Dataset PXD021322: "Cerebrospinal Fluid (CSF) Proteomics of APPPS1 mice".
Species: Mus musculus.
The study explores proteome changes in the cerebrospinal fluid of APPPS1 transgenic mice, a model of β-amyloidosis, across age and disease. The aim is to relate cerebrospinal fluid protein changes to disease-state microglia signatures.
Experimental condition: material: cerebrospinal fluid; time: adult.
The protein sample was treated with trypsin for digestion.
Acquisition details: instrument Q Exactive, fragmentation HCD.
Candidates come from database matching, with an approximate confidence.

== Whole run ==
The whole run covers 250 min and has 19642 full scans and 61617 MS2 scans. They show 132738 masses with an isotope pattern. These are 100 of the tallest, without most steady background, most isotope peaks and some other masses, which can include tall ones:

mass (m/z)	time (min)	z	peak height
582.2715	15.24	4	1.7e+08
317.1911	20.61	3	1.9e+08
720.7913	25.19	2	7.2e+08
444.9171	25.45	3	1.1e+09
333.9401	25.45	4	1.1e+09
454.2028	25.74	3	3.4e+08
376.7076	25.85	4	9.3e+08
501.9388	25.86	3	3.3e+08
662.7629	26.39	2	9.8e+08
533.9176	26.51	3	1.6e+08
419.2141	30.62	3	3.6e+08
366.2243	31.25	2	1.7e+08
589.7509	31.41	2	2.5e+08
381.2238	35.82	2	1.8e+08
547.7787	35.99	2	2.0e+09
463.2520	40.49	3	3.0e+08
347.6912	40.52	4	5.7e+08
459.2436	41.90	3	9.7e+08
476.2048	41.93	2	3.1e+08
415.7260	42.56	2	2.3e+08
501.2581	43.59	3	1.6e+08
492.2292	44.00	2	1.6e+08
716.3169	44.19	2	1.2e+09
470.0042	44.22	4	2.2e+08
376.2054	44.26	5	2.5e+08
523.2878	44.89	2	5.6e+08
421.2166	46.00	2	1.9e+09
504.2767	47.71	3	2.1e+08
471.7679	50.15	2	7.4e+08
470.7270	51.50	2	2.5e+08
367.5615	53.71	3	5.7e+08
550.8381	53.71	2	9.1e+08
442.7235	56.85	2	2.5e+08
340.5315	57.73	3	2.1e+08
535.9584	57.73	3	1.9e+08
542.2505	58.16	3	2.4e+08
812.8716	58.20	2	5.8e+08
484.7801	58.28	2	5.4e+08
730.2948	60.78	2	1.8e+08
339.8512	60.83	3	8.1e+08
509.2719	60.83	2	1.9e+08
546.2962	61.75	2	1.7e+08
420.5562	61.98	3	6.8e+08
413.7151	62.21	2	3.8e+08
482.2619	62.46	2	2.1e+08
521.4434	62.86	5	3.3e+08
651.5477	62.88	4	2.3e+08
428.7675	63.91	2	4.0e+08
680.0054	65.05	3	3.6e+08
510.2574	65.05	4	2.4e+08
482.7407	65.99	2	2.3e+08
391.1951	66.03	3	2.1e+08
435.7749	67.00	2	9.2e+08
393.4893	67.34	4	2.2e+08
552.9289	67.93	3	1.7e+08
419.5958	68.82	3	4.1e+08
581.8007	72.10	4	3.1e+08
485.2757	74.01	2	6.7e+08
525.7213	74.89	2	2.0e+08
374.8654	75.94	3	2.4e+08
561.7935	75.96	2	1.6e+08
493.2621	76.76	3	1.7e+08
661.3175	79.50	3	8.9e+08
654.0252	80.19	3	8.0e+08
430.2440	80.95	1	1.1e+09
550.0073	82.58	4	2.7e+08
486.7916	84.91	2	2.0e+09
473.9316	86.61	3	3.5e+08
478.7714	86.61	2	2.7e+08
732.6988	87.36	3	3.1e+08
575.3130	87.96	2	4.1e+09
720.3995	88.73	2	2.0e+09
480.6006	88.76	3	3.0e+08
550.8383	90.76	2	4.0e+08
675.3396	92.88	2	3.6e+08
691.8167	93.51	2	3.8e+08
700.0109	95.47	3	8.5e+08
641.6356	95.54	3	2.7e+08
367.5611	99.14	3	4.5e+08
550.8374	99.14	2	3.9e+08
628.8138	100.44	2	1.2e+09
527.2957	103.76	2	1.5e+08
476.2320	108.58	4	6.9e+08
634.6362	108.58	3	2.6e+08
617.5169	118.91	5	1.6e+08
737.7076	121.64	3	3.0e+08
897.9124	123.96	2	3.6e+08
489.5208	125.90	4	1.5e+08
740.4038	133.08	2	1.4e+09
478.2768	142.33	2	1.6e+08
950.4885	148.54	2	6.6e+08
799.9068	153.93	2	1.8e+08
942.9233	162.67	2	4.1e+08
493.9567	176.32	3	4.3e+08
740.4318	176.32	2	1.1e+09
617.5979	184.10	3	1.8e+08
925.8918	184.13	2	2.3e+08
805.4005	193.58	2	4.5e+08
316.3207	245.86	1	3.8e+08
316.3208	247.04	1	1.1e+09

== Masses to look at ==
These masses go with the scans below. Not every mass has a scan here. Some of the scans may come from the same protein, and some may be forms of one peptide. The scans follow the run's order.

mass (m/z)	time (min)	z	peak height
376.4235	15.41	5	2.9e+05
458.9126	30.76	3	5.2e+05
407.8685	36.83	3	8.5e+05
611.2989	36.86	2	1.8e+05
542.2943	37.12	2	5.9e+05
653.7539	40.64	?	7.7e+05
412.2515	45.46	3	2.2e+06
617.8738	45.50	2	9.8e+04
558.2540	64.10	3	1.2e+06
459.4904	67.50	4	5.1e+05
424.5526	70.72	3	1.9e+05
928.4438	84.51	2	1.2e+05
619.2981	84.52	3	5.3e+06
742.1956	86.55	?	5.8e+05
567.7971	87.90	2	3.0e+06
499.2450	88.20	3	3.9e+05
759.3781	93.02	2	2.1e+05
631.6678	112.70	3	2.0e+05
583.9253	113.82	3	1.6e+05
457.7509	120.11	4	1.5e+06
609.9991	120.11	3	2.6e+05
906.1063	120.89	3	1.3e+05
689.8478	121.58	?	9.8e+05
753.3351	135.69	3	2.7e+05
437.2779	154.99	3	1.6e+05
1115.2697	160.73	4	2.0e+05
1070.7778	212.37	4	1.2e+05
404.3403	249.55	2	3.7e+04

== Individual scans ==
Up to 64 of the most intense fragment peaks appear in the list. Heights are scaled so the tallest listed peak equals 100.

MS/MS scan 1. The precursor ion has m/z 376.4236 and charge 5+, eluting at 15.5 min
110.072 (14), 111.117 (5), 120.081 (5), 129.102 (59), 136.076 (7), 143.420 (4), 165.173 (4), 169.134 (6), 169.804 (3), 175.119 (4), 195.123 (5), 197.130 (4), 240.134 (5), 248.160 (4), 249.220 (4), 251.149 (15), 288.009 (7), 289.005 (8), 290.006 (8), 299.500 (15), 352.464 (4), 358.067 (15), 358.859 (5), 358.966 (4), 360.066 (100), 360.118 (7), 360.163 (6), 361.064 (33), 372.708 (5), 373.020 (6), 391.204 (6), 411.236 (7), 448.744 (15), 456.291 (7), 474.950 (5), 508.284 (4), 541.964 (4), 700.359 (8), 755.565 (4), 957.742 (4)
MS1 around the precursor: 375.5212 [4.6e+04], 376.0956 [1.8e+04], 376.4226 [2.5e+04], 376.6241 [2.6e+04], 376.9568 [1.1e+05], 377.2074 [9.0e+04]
Peak labels: no assignments
Assignment: not identified

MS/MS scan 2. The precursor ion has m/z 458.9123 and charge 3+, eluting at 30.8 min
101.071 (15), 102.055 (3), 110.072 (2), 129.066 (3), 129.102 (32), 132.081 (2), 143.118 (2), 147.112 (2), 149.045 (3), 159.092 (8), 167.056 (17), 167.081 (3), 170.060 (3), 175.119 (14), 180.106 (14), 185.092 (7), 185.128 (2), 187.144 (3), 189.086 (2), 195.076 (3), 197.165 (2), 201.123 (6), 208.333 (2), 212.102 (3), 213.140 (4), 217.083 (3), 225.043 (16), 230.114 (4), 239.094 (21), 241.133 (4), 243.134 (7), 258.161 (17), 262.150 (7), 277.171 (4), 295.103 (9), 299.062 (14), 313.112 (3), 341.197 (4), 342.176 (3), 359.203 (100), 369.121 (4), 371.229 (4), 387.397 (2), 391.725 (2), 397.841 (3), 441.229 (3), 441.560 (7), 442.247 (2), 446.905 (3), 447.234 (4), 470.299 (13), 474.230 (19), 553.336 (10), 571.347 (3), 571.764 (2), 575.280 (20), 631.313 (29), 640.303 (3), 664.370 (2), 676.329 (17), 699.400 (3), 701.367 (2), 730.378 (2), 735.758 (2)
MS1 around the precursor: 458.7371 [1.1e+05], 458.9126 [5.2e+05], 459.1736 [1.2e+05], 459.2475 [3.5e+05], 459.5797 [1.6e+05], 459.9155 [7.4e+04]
Peak labels:
y1 +R 175.119
y2 +S 262.150
y3 +P 359.203
y3 2+ 180.106
y4 +D 474.230
y5 +T 575.280
y6 +T 676.329
b3 +KLE 371.229
b4 +V 470.299
b5 +T 571.347
b6 +Q 699.400
y3-H2O 341.197
y3-NH3 342.176
b5-H2O 553.336
b5-H2O 2+ 277.171
b7-H2O 2+ 391.725
b8-H2O 2+ 442.247
internal PS-H2O 167.081
internal PS 185.092
internal TD-CO 189.086
internal VT 201.123
internal TQ-H2O 212.102
internal TD 217.083
internal TQ 230.114
internal LE 243.134
Q immonium 101.071
E immonium 102.055
Assignment: KLEVTQTTDPSR
Est. probability: 99%
Close rivals: n/a
Source protein: a variant or close relative of Seizure 6-like protein 2 (Sez6l2, Q4V9Z5)

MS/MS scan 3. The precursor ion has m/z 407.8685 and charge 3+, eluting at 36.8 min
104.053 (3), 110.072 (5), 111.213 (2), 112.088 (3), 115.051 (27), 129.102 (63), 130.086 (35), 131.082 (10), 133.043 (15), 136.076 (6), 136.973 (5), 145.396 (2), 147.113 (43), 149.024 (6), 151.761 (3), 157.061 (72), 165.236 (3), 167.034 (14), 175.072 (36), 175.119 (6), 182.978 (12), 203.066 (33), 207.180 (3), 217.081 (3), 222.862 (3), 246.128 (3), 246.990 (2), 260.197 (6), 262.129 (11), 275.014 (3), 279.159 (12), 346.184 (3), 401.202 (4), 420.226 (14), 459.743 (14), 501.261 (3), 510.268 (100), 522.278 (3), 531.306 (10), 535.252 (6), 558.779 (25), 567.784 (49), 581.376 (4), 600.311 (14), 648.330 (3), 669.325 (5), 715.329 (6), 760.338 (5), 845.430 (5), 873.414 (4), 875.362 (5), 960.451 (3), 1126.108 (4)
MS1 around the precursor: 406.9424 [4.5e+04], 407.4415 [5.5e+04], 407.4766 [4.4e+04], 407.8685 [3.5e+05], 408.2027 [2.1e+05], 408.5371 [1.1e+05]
Peak labels:
y1 +K 147.113
y2 +L 260.197
y3 +C[+57.0215] 420.226
y4 +D 535.252
y5 +L 648.330
y7 2+ +NR 459.743
y8 2+ +T 510.268
y9 2+ +D 567.784
b2 +SD 203.066
y1-H2O 129.102
y1-NH3 130.086
y8-H2O 2+ 501.261
y9-H2O 2+ 558.779
b6-H2O 669.325
a2 175.072
internal DT 217.081
R-NH3 immonium 112.088
C(cam) immonium 133.043
Assignment: SDTNRLDC[+57.0215]LK
Est. probability: 99%
Close rivals: n/a
Source protein: Extracellular matrix protein 1 (Ecm1, Q61508)

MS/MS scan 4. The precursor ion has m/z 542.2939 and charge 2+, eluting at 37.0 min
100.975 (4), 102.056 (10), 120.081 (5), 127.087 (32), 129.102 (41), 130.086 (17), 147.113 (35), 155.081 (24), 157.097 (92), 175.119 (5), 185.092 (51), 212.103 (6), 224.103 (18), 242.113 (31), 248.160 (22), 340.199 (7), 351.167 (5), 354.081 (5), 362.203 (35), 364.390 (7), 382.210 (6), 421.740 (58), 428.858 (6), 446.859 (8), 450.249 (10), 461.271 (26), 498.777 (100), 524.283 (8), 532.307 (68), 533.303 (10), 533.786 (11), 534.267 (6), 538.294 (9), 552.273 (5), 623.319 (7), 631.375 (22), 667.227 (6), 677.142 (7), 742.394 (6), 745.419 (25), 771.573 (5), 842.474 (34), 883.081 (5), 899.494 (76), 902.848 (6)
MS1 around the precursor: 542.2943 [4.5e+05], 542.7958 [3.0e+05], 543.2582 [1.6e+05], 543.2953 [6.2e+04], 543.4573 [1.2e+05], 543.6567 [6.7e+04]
Peak labels:
y1 +K 147.113
y2 +T 248.160
y3 +N 362.203
y4 +V 461.271
y5 +A 532.307
y6 +V 631.375
y7 +N 745.419
y8 +P 842.474
y8 2+ 421.740
y9 +G 899.494
y9 2+ 450.249
y10 2+ +P 498.777
b2 +SP 185.092
b3 +G 242.113
b6 +PNV 552.273
b7 +A 623.319
y1-H2O 129.102
y1-NH3 130.086
b3-H2O 224.103
b6-H2O 534.267
a2 157.097
a6 524.283
precursor-NH3 2+ 533.786
internal PG-CO 127.087
internal PG 155.081
internal PN 212.103
internal PNVA 382.210
Assignment: SPGPNVAVNTK
Est. probability: 99%
Close rivals: n/a
Source protein: Basement membrane-specific heparan sulfate proteoglycan core protein (Hspg2, Q05793)

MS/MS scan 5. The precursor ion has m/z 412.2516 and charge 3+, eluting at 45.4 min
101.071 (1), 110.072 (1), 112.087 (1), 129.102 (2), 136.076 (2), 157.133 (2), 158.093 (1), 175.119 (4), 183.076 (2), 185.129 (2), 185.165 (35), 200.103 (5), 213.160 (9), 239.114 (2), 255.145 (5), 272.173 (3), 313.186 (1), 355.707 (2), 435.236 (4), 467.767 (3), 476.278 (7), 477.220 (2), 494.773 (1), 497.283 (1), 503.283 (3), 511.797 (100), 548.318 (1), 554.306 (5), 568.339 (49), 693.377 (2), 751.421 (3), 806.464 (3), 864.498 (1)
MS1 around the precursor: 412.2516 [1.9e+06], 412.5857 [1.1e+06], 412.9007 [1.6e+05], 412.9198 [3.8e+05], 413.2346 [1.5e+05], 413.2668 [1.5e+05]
Peak labels:
y1 +R 175.119
y2 +P 272.173
y4 +PQ 497.283
y5 +G 554.306
y6 2+ +R 355.707
y8 2+ +QL 476.278
y9 2+ +A 511.797
y10 2+ +L 568.339
b2 +VL 213.160
y1-NH3 158.093
y2-NH3 255.145
y6-NH3 693.377
y7-NH3 806.464
y8-NH3 2+ 467.767
y9-NH3 2+ 503.283
a2 185.165
internal LA-CO 157.133
internal LA 185.129
internal AQ 200.103
internal LAQ 313.186
Q immonium 101.071
R-NH3 immonium 112.087
Assignment: VLAQLRGPQPR
Est. probability: 99%
Close rivals: n/a
Source protein: Seizure 6-like protein 2 (Sez6l2, Q4V9Z5)

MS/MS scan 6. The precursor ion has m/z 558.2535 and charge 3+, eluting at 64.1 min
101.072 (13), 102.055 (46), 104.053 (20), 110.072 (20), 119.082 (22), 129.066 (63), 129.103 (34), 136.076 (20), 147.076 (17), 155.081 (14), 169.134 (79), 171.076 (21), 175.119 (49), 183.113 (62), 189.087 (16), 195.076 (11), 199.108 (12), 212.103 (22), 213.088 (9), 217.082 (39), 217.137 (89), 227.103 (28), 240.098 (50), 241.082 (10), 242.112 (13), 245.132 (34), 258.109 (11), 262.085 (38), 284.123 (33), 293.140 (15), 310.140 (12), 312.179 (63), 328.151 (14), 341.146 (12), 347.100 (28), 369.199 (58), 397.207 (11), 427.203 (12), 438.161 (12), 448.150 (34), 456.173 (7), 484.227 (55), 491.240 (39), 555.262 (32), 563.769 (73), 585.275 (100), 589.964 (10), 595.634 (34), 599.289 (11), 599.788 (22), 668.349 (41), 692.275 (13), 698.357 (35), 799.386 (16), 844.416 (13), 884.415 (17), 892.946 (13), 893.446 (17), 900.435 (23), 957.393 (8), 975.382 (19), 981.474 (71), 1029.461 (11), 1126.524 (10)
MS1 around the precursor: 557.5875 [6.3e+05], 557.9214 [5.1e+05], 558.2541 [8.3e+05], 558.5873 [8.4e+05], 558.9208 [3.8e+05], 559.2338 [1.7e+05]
Peak labels:
y1 +R 175.119
y2 +H 312.179
y3 +G 369.199
y4 +N[+0.9840] 484.227
y5 +T 585.275
y5 2+ 293.140
y6 +I 698.357
y8 +GE 884.415
y9 +P 981.474
y9 2+ 491.240
b2 +IM 245.132
b6 692.275
b9 +PGE 975.382
a2 217.137
internal ADP 284.123
internal ADPG 341.146
internal C[+57.0215]AD 347.100
internal PGEI 397.207
internal TC[+57.0215]AD 448.150
E immonium 102.055
M immonium 104.053
H immonium 110.072
Assignment: IMTC[+57.0215]ADPGEITN[+0.9840]GHR
Est. probability: 99%
Close rivals: n/a
Source protein: Seizure 6-like protein 2 (Sez6l2, Q4V9Z5)

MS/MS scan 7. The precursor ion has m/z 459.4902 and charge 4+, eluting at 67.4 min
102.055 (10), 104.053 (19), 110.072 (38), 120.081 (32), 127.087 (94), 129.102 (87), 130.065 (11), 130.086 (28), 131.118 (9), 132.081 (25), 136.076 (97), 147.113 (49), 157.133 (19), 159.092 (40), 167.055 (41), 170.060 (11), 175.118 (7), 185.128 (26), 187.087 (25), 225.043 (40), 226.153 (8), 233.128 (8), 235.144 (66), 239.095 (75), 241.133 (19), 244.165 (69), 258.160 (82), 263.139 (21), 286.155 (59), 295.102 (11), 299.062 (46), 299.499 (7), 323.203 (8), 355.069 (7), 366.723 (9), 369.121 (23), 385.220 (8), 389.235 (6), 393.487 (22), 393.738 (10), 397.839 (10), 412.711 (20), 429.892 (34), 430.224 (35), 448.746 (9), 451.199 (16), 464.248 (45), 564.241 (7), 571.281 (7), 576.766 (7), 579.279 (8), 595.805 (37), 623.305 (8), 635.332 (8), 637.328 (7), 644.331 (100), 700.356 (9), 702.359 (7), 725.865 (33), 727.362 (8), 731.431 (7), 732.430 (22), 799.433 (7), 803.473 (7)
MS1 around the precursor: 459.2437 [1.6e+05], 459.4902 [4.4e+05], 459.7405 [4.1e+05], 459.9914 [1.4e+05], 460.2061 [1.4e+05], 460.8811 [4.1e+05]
Peak labels:
y1 +K 147.113
y2 +P 244.165
y4 +GY 464.248
y5 +N[+0.9840] 579.279
y10 2+ 595.805
y11 2+ +P 644.331
y11 3+ 429.892
y12 2+ +Y 725.865
b2 +VW 286.155
b3 +V 385.220
y1-H2O 129.102
y1-NH3 130.086
y2-H2O 226.153
y11-H2O 2+ 635.332
a2 258.160
internal VY-CO 235.144
internal VY 263.139
internal PEKKEN[+0.9840] 727.362
E immonium 102.055
Y immonium 136.076
W immonium 159.092
y11 3+ isotope 430.224
Assignment: VWVYPPEKKEN[+0.9840]GYPK
Est. probability: 98%
Close rivals: n/a
Source protein: Hemopexin (Hpx, Q91X72)

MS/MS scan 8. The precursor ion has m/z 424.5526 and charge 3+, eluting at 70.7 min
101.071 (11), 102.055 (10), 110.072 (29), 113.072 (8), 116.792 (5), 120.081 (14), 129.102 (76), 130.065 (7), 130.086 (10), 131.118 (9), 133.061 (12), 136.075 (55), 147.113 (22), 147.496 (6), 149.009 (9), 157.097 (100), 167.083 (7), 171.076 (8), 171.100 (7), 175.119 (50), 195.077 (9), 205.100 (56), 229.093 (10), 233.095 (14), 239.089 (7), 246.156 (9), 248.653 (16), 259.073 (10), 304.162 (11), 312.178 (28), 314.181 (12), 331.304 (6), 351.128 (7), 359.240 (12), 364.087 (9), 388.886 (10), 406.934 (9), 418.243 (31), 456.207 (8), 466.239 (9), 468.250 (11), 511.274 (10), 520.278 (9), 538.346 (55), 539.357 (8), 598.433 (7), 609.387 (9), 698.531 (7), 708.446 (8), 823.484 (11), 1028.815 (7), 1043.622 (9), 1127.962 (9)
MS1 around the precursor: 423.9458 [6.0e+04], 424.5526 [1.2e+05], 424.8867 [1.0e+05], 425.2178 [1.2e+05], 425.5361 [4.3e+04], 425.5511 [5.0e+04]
Peak labels:
y1 +R 175.119
y2 +H 312.178
y4 +LL 538.346
y6 +GI 708.446
y7 +D 823.484
y9 2+ +ES 520.278
b2 +TM 233.095
y9-H2O 2+ 511.274
a2 205.100
E immonium 102.055
H immonium 110.072
Assignment: TMESDGILLHR
Est. probability: 99%
Close rivals: n/a
Source protein: Contactin-associated protein-like 4 (Cntnap4, Q99P47)

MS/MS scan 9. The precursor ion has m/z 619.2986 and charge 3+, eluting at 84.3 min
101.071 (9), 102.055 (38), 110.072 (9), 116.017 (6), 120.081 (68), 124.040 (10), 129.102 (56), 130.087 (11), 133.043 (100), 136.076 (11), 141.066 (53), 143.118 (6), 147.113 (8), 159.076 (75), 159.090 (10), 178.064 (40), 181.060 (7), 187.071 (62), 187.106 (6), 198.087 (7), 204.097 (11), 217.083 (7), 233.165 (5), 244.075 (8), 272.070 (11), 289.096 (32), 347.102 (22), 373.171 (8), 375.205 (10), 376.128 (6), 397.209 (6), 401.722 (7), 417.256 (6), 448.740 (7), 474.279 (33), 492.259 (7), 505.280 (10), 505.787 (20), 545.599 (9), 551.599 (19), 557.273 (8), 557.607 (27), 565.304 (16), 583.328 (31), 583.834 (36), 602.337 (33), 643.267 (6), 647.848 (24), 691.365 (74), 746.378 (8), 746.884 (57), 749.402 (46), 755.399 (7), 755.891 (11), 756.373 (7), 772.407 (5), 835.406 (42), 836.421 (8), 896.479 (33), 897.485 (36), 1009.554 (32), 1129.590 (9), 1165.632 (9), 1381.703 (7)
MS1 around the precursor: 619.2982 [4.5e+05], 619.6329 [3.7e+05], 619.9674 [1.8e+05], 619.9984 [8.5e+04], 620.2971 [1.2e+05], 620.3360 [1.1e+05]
Peak labels:
y1 +K 147.113
y3 +NR 417.256
y4 +G 474.279
y5 +Q 602.337
y6 +F 749.402
y6 2+ 375.205
y7 +F 896.479
y7 2+ 448.740
y8 +L 1009.554
y8 2+ 505.280
y10 +GV 1165.632
y10 2+ 583.328
y11 2+ +E 647.848
y12 +S 1381.703
y12 2+ 691.365
y13 2+ +Q 755.399
y14 2+ +C[+57.0215] 835.406
y14 3+ 557.273
b2 +GE 187.071
b3 +C[+57.0215] 347.102
y1-H2O 129.102
y1-NH3 130.087
y13-H2O 2+ 746.378
y13-NH3 2+ 746.884
a2 159.076
internal SE 217.083
internal C[+57.0215]Q 289.096
internal SEGV 373.171
internal C[+57.0215]QS 376.128
Q immonium 101.071
E immonium 102.055
F immonium 120.081
C(cam) immonium 133.043
y10 2+ isotope 583.834
y7 isotope 897.485
Assignment: GEC[+57.0215]QSEGVLFFQGNRK
Est. probability: 99%
Close rivals: n/a
Source protein: Hemopexin (Hpx, Q91X72)

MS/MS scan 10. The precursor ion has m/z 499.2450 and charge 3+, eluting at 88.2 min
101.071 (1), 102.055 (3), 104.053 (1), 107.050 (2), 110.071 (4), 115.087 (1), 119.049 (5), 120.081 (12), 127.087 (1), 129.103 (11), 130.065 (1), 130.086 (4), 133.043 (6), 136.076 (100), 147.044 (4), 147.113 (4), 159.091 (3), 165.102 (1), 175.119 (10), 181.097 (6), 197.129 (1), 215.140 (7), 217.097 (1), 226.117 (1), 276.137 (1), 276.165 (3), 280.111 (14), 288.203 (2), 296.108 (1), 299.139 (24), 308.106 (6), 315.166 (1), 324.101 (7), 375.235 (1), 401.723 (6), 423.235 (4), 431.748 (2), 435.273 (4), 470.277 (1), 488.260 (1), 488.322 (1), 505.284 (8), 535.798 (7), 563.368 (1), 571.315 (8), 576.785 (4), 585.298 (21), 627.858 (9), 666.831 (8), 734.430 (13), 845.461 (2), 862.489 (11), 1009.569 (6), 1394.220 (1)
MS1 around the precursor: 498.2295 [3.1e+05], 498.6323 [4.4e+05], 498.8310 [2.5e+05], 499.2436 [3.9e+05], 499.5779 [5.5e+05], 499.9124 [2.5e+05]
Peak labels:
y1 +R 175.119
y2 +L 288.203
y3 +F 435.273
y4 +K 563.368
y6 +GN 734.430
y7 +Q 862.489
y7 2+ 431.748
y8 2+ +F 505.284
y9 2+ +C[+57.0215] 585.298
y10 2+ +Y 666.831
y7-NH3 845.461
y7-NH3 2+ 423.235
y9-NH3 2+ 576.785
a2 299.139
internal FQ 276.137
internal C[+57.0215]F-CO 280.111
internal YC[+57.0215]-CO 296.108
internal C[+57.0215]F 308.106
internal YC[+57.0215] 324.101
Q immonium 101.071
F immonium 120.081
C(cam) immonium 133.043
Y immonium 136.076
Assignment: YYC[+57.0215]FQGNKFLR
Est. probability: 99%
Close rivals: n/a
Source protein: Hemopexin (Hpx, Q91X72)

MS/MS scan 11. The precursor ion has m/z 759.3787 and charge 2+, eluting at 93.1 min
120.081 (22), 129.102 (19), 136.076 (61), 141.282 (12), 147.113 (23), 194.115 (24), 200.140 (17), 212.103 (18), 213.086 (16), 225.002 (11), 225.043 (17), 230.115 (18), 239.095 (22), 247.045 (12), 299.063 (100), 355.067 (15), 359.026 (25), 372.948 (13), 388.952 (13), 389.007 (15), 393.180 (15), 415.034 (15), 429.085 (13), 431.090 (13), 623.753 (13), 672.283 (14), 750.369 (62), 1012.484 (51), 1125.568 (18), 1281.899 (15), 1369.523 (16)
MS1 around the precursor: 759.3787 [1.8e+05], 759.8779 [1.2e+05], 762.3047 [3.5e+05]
Peak labels:
y1 +K 147.113
y10 1012.484
y11 +L 1125.568
b2 +QT 230.115
b3 +Y 393.180
y1-H2O 129.102
b2-H2O 212.103
b2-NH3 213.086
precursor-H2O 2+ 750.369
F immonium 120.081
Y immonium 136.076
Assignment: QTYLSSGTEFSAVK
Est. probability: 90%
Close rivals: n/a
Source protein: Contactin-associated protein-like 4 (Cntnap4, Q99P47)

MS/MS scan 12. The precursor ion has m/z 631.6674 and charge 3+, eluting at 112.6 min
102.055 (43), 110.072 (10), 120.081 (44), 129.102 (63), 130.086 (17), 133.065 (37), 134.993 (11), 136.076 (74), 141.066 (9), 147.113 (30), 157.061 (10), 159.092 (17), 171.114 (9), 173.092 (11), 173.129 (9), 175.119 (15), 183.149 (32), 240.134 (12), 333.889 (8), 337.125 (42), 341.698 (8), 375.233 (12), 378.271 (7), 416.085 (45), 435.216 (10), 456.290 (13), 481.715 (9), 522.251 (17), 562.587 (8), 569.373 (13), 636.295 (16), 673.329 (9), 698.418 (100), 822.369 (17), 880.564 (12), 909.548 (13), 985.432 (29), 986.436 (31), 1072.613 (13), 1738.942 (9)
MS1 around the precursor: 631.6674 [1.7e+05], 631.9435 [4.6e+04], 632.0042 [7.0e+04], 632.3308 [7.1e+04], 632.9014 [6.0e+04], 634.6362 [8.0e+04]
Peak labels:
y1 +K 147.113
y4 +SNS 435.216
y5 +S 522.251
y6 +N 636.295
y7 +W 822.369
y8 +Y 985.432
b4 456.290
b5 +L 569.373
b6 +E 698.418
y1-H2O 129.102
y1-NH3 130.086
E immonium 102.055
Y immonium 136.076
W immonium 159.092
y8 isotope 986.436
Assignment: RSIVLEPIYWNSSNSK
Est. probability: 99%
Close rivals: n/a
Source protein: Ephrin-B2 (Efnb2, P52800)

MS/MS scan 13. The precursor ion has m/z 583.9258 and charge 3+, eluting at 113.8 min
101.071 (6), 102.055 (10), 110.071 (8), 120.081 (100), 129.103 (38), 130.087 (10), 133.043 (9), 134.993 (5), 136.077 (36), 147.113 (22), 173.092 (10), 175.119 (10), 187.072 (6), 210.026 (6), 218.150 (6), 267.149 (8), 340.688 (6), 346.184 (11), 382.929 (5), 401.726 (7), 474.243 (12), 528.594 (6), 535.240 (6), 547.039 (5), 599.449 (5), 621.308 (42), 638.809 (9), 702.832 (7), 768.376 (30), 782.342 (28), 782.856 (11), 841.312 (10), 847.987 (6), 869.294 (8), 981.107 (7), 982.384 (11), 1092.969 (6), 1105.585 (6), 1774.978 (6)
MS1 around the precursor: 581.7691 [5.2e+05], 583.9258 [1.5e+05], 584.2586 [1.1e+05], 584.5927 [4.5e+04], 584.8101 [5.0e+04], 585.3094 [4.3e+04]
Peak labels:
y1 +R 175.119
y3 +GN 346.184
y4 +Q 474.243
y5 +F 621.308
y6 +F 768.376
y13 2+ 782.342
b2 +GE 187.072
b8 869.294
b9 +L 982.384
a8 841.312
Q immonium 101.071
E immonium 102.055
F immonium 120.081
C(cam) immonium 133.043
Assignment: GEC[+57.0215]QSEGVLFFQGNR with a sodium ion in place of a proton (+21.982 Da); the site is not settled
Est. probability: 90%
Close rivals: n/a
Source protein: Hemopexin (Hpx, Q91X72)

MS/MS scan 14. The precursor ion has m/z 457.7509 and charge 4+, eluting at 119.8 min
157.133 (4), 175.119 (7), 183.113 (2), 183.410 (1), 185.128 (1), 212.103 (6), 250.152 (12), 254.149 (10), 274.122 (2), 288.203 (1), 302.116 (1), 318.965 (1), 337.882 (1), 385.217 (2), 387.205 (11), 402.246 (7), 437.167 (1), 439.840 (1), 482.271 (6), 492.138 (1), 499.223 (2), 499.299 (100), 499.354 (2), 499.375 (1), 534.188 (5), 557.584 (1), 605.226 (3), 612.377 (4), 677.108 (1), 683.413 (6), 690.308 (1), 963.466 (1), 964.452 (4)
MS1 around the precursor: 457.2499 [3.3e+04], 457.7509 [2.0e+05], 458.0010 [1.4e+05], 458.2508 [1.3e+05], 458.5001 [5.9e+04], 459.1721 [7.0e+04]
Peak labels:
y1 +R 175.119
y3 +QV 402.246
y4 +P 499.299
y4 2+ 250.152
y5 +L 612.377
y3-NH3 385.217
y4-NH3 482.271
Assignment: EQSYFAKFLTLPQVR via the M+1 peak
Est. probability: 90%
Close rivals: n/a

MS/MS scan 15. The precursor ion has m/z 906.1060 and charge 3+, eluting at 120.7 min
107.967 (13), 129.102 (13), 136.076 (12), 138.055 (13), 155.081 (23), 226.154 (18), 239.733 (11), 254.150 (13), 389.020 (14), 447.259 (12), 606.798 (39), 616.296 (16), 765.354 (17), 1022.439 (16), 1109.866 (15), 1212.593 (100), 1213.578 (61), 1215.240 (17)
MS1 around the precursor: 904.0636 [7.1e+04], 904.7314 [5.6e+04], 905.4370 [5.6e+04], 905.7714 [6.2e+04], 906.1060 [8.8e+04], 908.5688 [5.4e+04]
Peak labels:
y10 1212.593
y10 2+ 606.798
b6 765.354
b8 +PC[+57.0215] 1022.439
y1-H2O 129.102
internal PG 155.081
internal PGV 254.150
Y immonium 136.076
Assignment: C[+57.0215]ALKYEPC[+57.0215]LNPGVPENGYQTLYK via the M+2 peak
Est. probability: 60%
Close rivals: n/a
Source protein: Seizure 6-like protein 2 (Sez6l2, Q4V9Z5), if the peptide is right

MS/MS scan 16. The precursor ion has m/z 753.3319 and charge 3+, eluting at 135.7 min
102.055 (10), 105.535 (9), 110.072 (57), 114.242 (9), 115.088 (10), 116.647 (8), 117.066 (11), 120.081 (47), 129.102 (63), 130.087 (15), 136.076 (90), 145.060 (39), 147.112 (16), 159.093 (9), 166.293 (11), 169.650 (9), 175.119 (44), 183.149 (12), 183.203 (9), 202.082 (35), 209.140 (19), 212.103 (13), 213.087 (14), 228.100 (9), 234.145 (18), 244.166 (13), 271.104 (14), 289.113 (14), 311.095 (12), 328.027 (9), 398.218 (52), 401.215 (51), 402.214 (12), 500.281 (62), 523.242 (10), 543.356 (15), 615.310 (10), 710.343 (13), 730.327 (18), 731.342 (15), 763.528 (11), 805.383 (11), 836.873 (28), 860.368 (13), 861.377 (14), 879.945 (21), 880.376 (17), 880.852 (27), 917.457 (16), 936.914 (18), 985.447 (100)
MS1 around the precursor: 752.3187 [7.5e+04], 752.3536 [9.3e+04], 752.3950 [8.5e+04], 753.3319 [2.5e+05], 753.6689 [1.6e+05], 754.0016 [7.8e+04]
Peak labels:
y1 +R 175.119
y3 +PE 401.215
y4 +V 500.281
y5 +D 615.310
y6 +D 730.327
y7 +M 861.377
y15 2+ 880.376
y16 2+ +L 936.914
y17 2+ +P 985.447
b2 +SG 145.060
b3 +G 202.082
b4 +S 289.113
b4-H2O 271.104
a2 117.066
E immonium 102.055
Y immonium 136.076
Assignment: SGGSPLSPVIYDSDMDDVPER and a sodium ion in place of a proton (+21.982 Da), position not fixed by the fragments
Est. probability: 90%
Close rivals: n/a
Source protein: Seizure 6-like protein 2 (Sez6l2, Q4V9Z5)

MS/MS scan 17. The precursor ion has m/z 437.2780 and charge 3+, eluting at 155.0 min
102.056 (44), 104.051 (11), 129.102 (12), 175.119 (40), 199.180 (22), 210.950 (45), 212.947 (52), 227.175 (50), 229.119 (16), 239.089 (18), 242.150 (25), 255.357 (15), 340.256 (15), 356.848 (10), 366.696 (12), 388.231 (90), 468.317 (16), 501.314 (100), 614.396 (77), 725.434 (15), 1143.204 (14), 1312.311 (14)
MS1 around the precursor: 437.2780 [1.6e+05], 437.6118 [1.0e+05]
Peak labels:
y1 +R 175.119
y3 +NV 388.231
y4 +L 501.314
y5 +I 614.396
b2 +IL 227.175
b3 +L 340.256
b4 +Q 468.317
y6-H2O 725.434
a2 199.180
internal VE 229.119
internal LQ 242.150
E immonium 102.056
Assignment: ILLQVEILNVR
Est. probability: 99%
Close rivals: n/a
Source protein: Seizure 6-like protein 2 (Sez6l2, Q4V9Z5)

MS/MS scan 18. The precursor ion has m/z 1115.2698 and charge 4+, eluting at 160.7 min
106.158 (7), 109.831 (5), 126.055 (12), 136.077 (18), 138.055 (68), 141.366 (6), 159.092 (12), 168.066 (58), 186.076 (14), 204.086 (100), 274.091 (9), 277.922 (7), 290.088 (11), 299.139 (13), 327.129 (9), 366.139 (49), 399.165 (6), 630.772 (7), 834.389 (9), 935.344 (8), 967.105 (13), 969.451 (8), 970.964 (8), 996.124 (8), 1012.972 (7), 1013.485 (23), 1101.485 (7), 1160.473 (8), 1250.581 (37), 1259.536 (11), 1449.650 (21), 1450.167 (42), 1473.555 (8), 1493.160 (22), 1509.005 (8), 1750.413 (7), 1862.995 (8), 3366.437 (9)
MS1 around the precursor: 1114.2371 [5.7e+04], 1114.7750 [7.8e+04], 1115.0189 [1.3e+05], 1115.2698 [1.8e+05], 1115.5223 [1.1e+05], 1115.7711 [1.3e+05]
Peak labels:
y16 2+ 969.451
y17 2+ +S 1012.972
y21 2+ 1250.581
y24 2+ +PDW 1449.650
y25 2+ +S 1493.160
b9 935.344
b12 +PAG 1160.473
b13 +V 1259.536
internal PDW 399.165
Y immonium 136.077
W immonium 159.092
Assignment: AMC[+57.0215]GGELSEPAGVVLSPDWPQSYSPGQDC[+57.0215]VWGLHVQEEKR via the M+2 peak
Est. probability: 60%
Close rivals: n/a
Source protein: Seizure 6-like protein 2 (Sez6l2, Q4V9Z5), if the peptide is right

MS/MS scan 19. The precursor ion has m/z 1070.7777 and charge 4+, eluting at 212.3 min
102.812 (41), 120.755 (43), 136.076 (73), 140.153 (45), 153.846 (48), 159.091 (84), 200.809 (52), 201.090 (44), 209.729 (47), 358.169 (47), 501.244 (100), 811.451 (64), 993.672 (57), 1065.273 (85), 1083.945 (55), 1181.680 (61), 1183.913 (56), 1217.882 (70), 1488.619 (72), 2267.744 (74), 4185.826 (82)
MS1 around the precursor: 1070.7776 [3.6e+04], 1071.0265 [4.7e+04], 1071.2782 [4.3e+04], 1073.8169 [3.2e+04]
Peak labels: no assignments
Assignment: unassigned

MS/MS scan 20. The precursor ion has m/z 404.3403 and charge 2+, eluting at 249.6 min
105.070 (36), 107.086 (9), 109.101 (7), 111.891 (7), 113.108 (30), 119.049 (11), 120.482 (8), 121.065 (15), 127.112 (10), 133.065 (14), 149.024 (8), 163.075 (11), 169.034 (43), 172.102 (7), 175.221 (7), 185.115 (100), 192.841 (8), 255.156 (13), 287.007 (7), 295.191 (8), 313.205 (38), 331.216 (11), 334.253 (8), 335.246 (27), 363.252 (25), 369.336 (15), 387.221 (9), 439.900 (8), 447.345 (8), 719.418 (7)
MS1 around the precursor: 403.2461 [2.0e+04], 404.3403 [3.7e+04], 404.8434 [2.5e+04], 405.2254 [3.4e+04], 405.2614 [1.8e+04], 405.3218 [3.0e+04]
Peak labels: no assignments
Assignment: unidentified

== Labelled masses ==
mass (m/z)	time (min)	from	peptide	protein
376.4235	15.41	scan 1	unlabelled	-
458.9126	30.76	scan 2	KLEVTQTTDPSR	a variant or close relative of Sez6l2
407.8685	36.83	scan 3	SDTNRLDC[+57.0215]LK	Ecm1
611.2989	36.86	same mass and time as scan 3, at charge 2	SDTNRLDC[+57.0215]LK	Ecm1
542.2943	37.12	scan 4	SPGPNVAVNTK	Hspg2
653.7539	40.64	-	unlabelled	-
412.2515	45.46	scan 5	VLAQLRGPQPR	Sez6l2
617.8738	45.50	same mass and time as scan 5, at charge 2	VLAQLRGPQPR	Sez6l2
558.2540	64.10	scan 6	IMTC[+57.0215]ADPGEITN[+0.9840]GHR	Sez6l2
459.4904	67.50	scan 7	VWVYPPEKKEN[+0.9840]GYPK	Hpx
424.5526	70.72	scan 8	TMESDGILLHR	Cntnap4
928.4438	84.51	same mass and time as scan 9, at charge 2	GEC[+57.0215]QSEGVLFFQGNRK	Hpx
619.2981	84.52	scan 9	GEC[+57.0215]QSEGVLFFQGNRK	Hpx
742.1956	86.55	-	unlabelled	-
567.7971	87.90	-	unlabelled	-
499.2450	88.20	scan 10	YYC[+57.0215]FQGNKFLR	Hpx
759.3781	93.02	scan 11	QTYLSSGTEFSAVK	Cntnap4
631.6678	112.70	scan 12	RSIVLEPIYWNSSNSK	Efnb2
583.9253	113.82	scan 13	GEC[+57.0215]QSEGVLFFQGNR plus a sodium ion in place of a proton (+21.982 Da), site not determined	Hpx
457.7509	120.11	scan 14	EQSYFAKFLTLPQVR via the M+1 peak	-
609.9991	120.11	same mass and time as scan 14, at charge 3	EQSYFAKFLTLPQVR via the M+1 peak	-
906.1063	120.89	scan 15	C[+57.0215]ALKYEPC[+57.0215]LNPGVPENGYQTLYK via the M+2 peak (uncertain)	Sez6l2, if the peptide is right
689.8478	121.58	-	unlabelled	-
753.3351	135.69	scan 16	SGGSPLSPVIYDSDMDDVPER plus a sodium ion in place of a proton (+21.982 Da), site not determined	Sez6l2
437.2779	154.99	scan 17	ILLQVEILNVR	Sez6l2
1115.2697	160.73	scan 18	AMC[+57.0215]GGELSEPAGVVLSPDWPQSYSPGQDC[+57.0215]VWGLHVQEEKR via the M+2 peak (uncertain)	Sez6l2, if the peptide is right
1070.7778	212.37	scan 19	unlabelled	-
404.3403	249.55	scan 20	unlabelled	-

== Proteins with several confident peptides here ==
- Scans 2, 5, 6, 16 and 17: 5 peptides of Seizure 6-like protein 2 (Sez6l2, Q4V9Z5) or of its close relatives. Scans 15 and 18 may belong here too.
- Scans 7, 9, 10 and 13: 4 peptides of Hemopexin (Hpx, Q91X72). These scans cover residues 115-129, 151-166 and 197-207 of its 460 residues.
- Scans 8 and 11: 2 peptides of Contactin-associated protein-like 4 (Cntnap4, Q99P47). These scans cover residues 216-226 and 1128-1141 of its 1310 residues.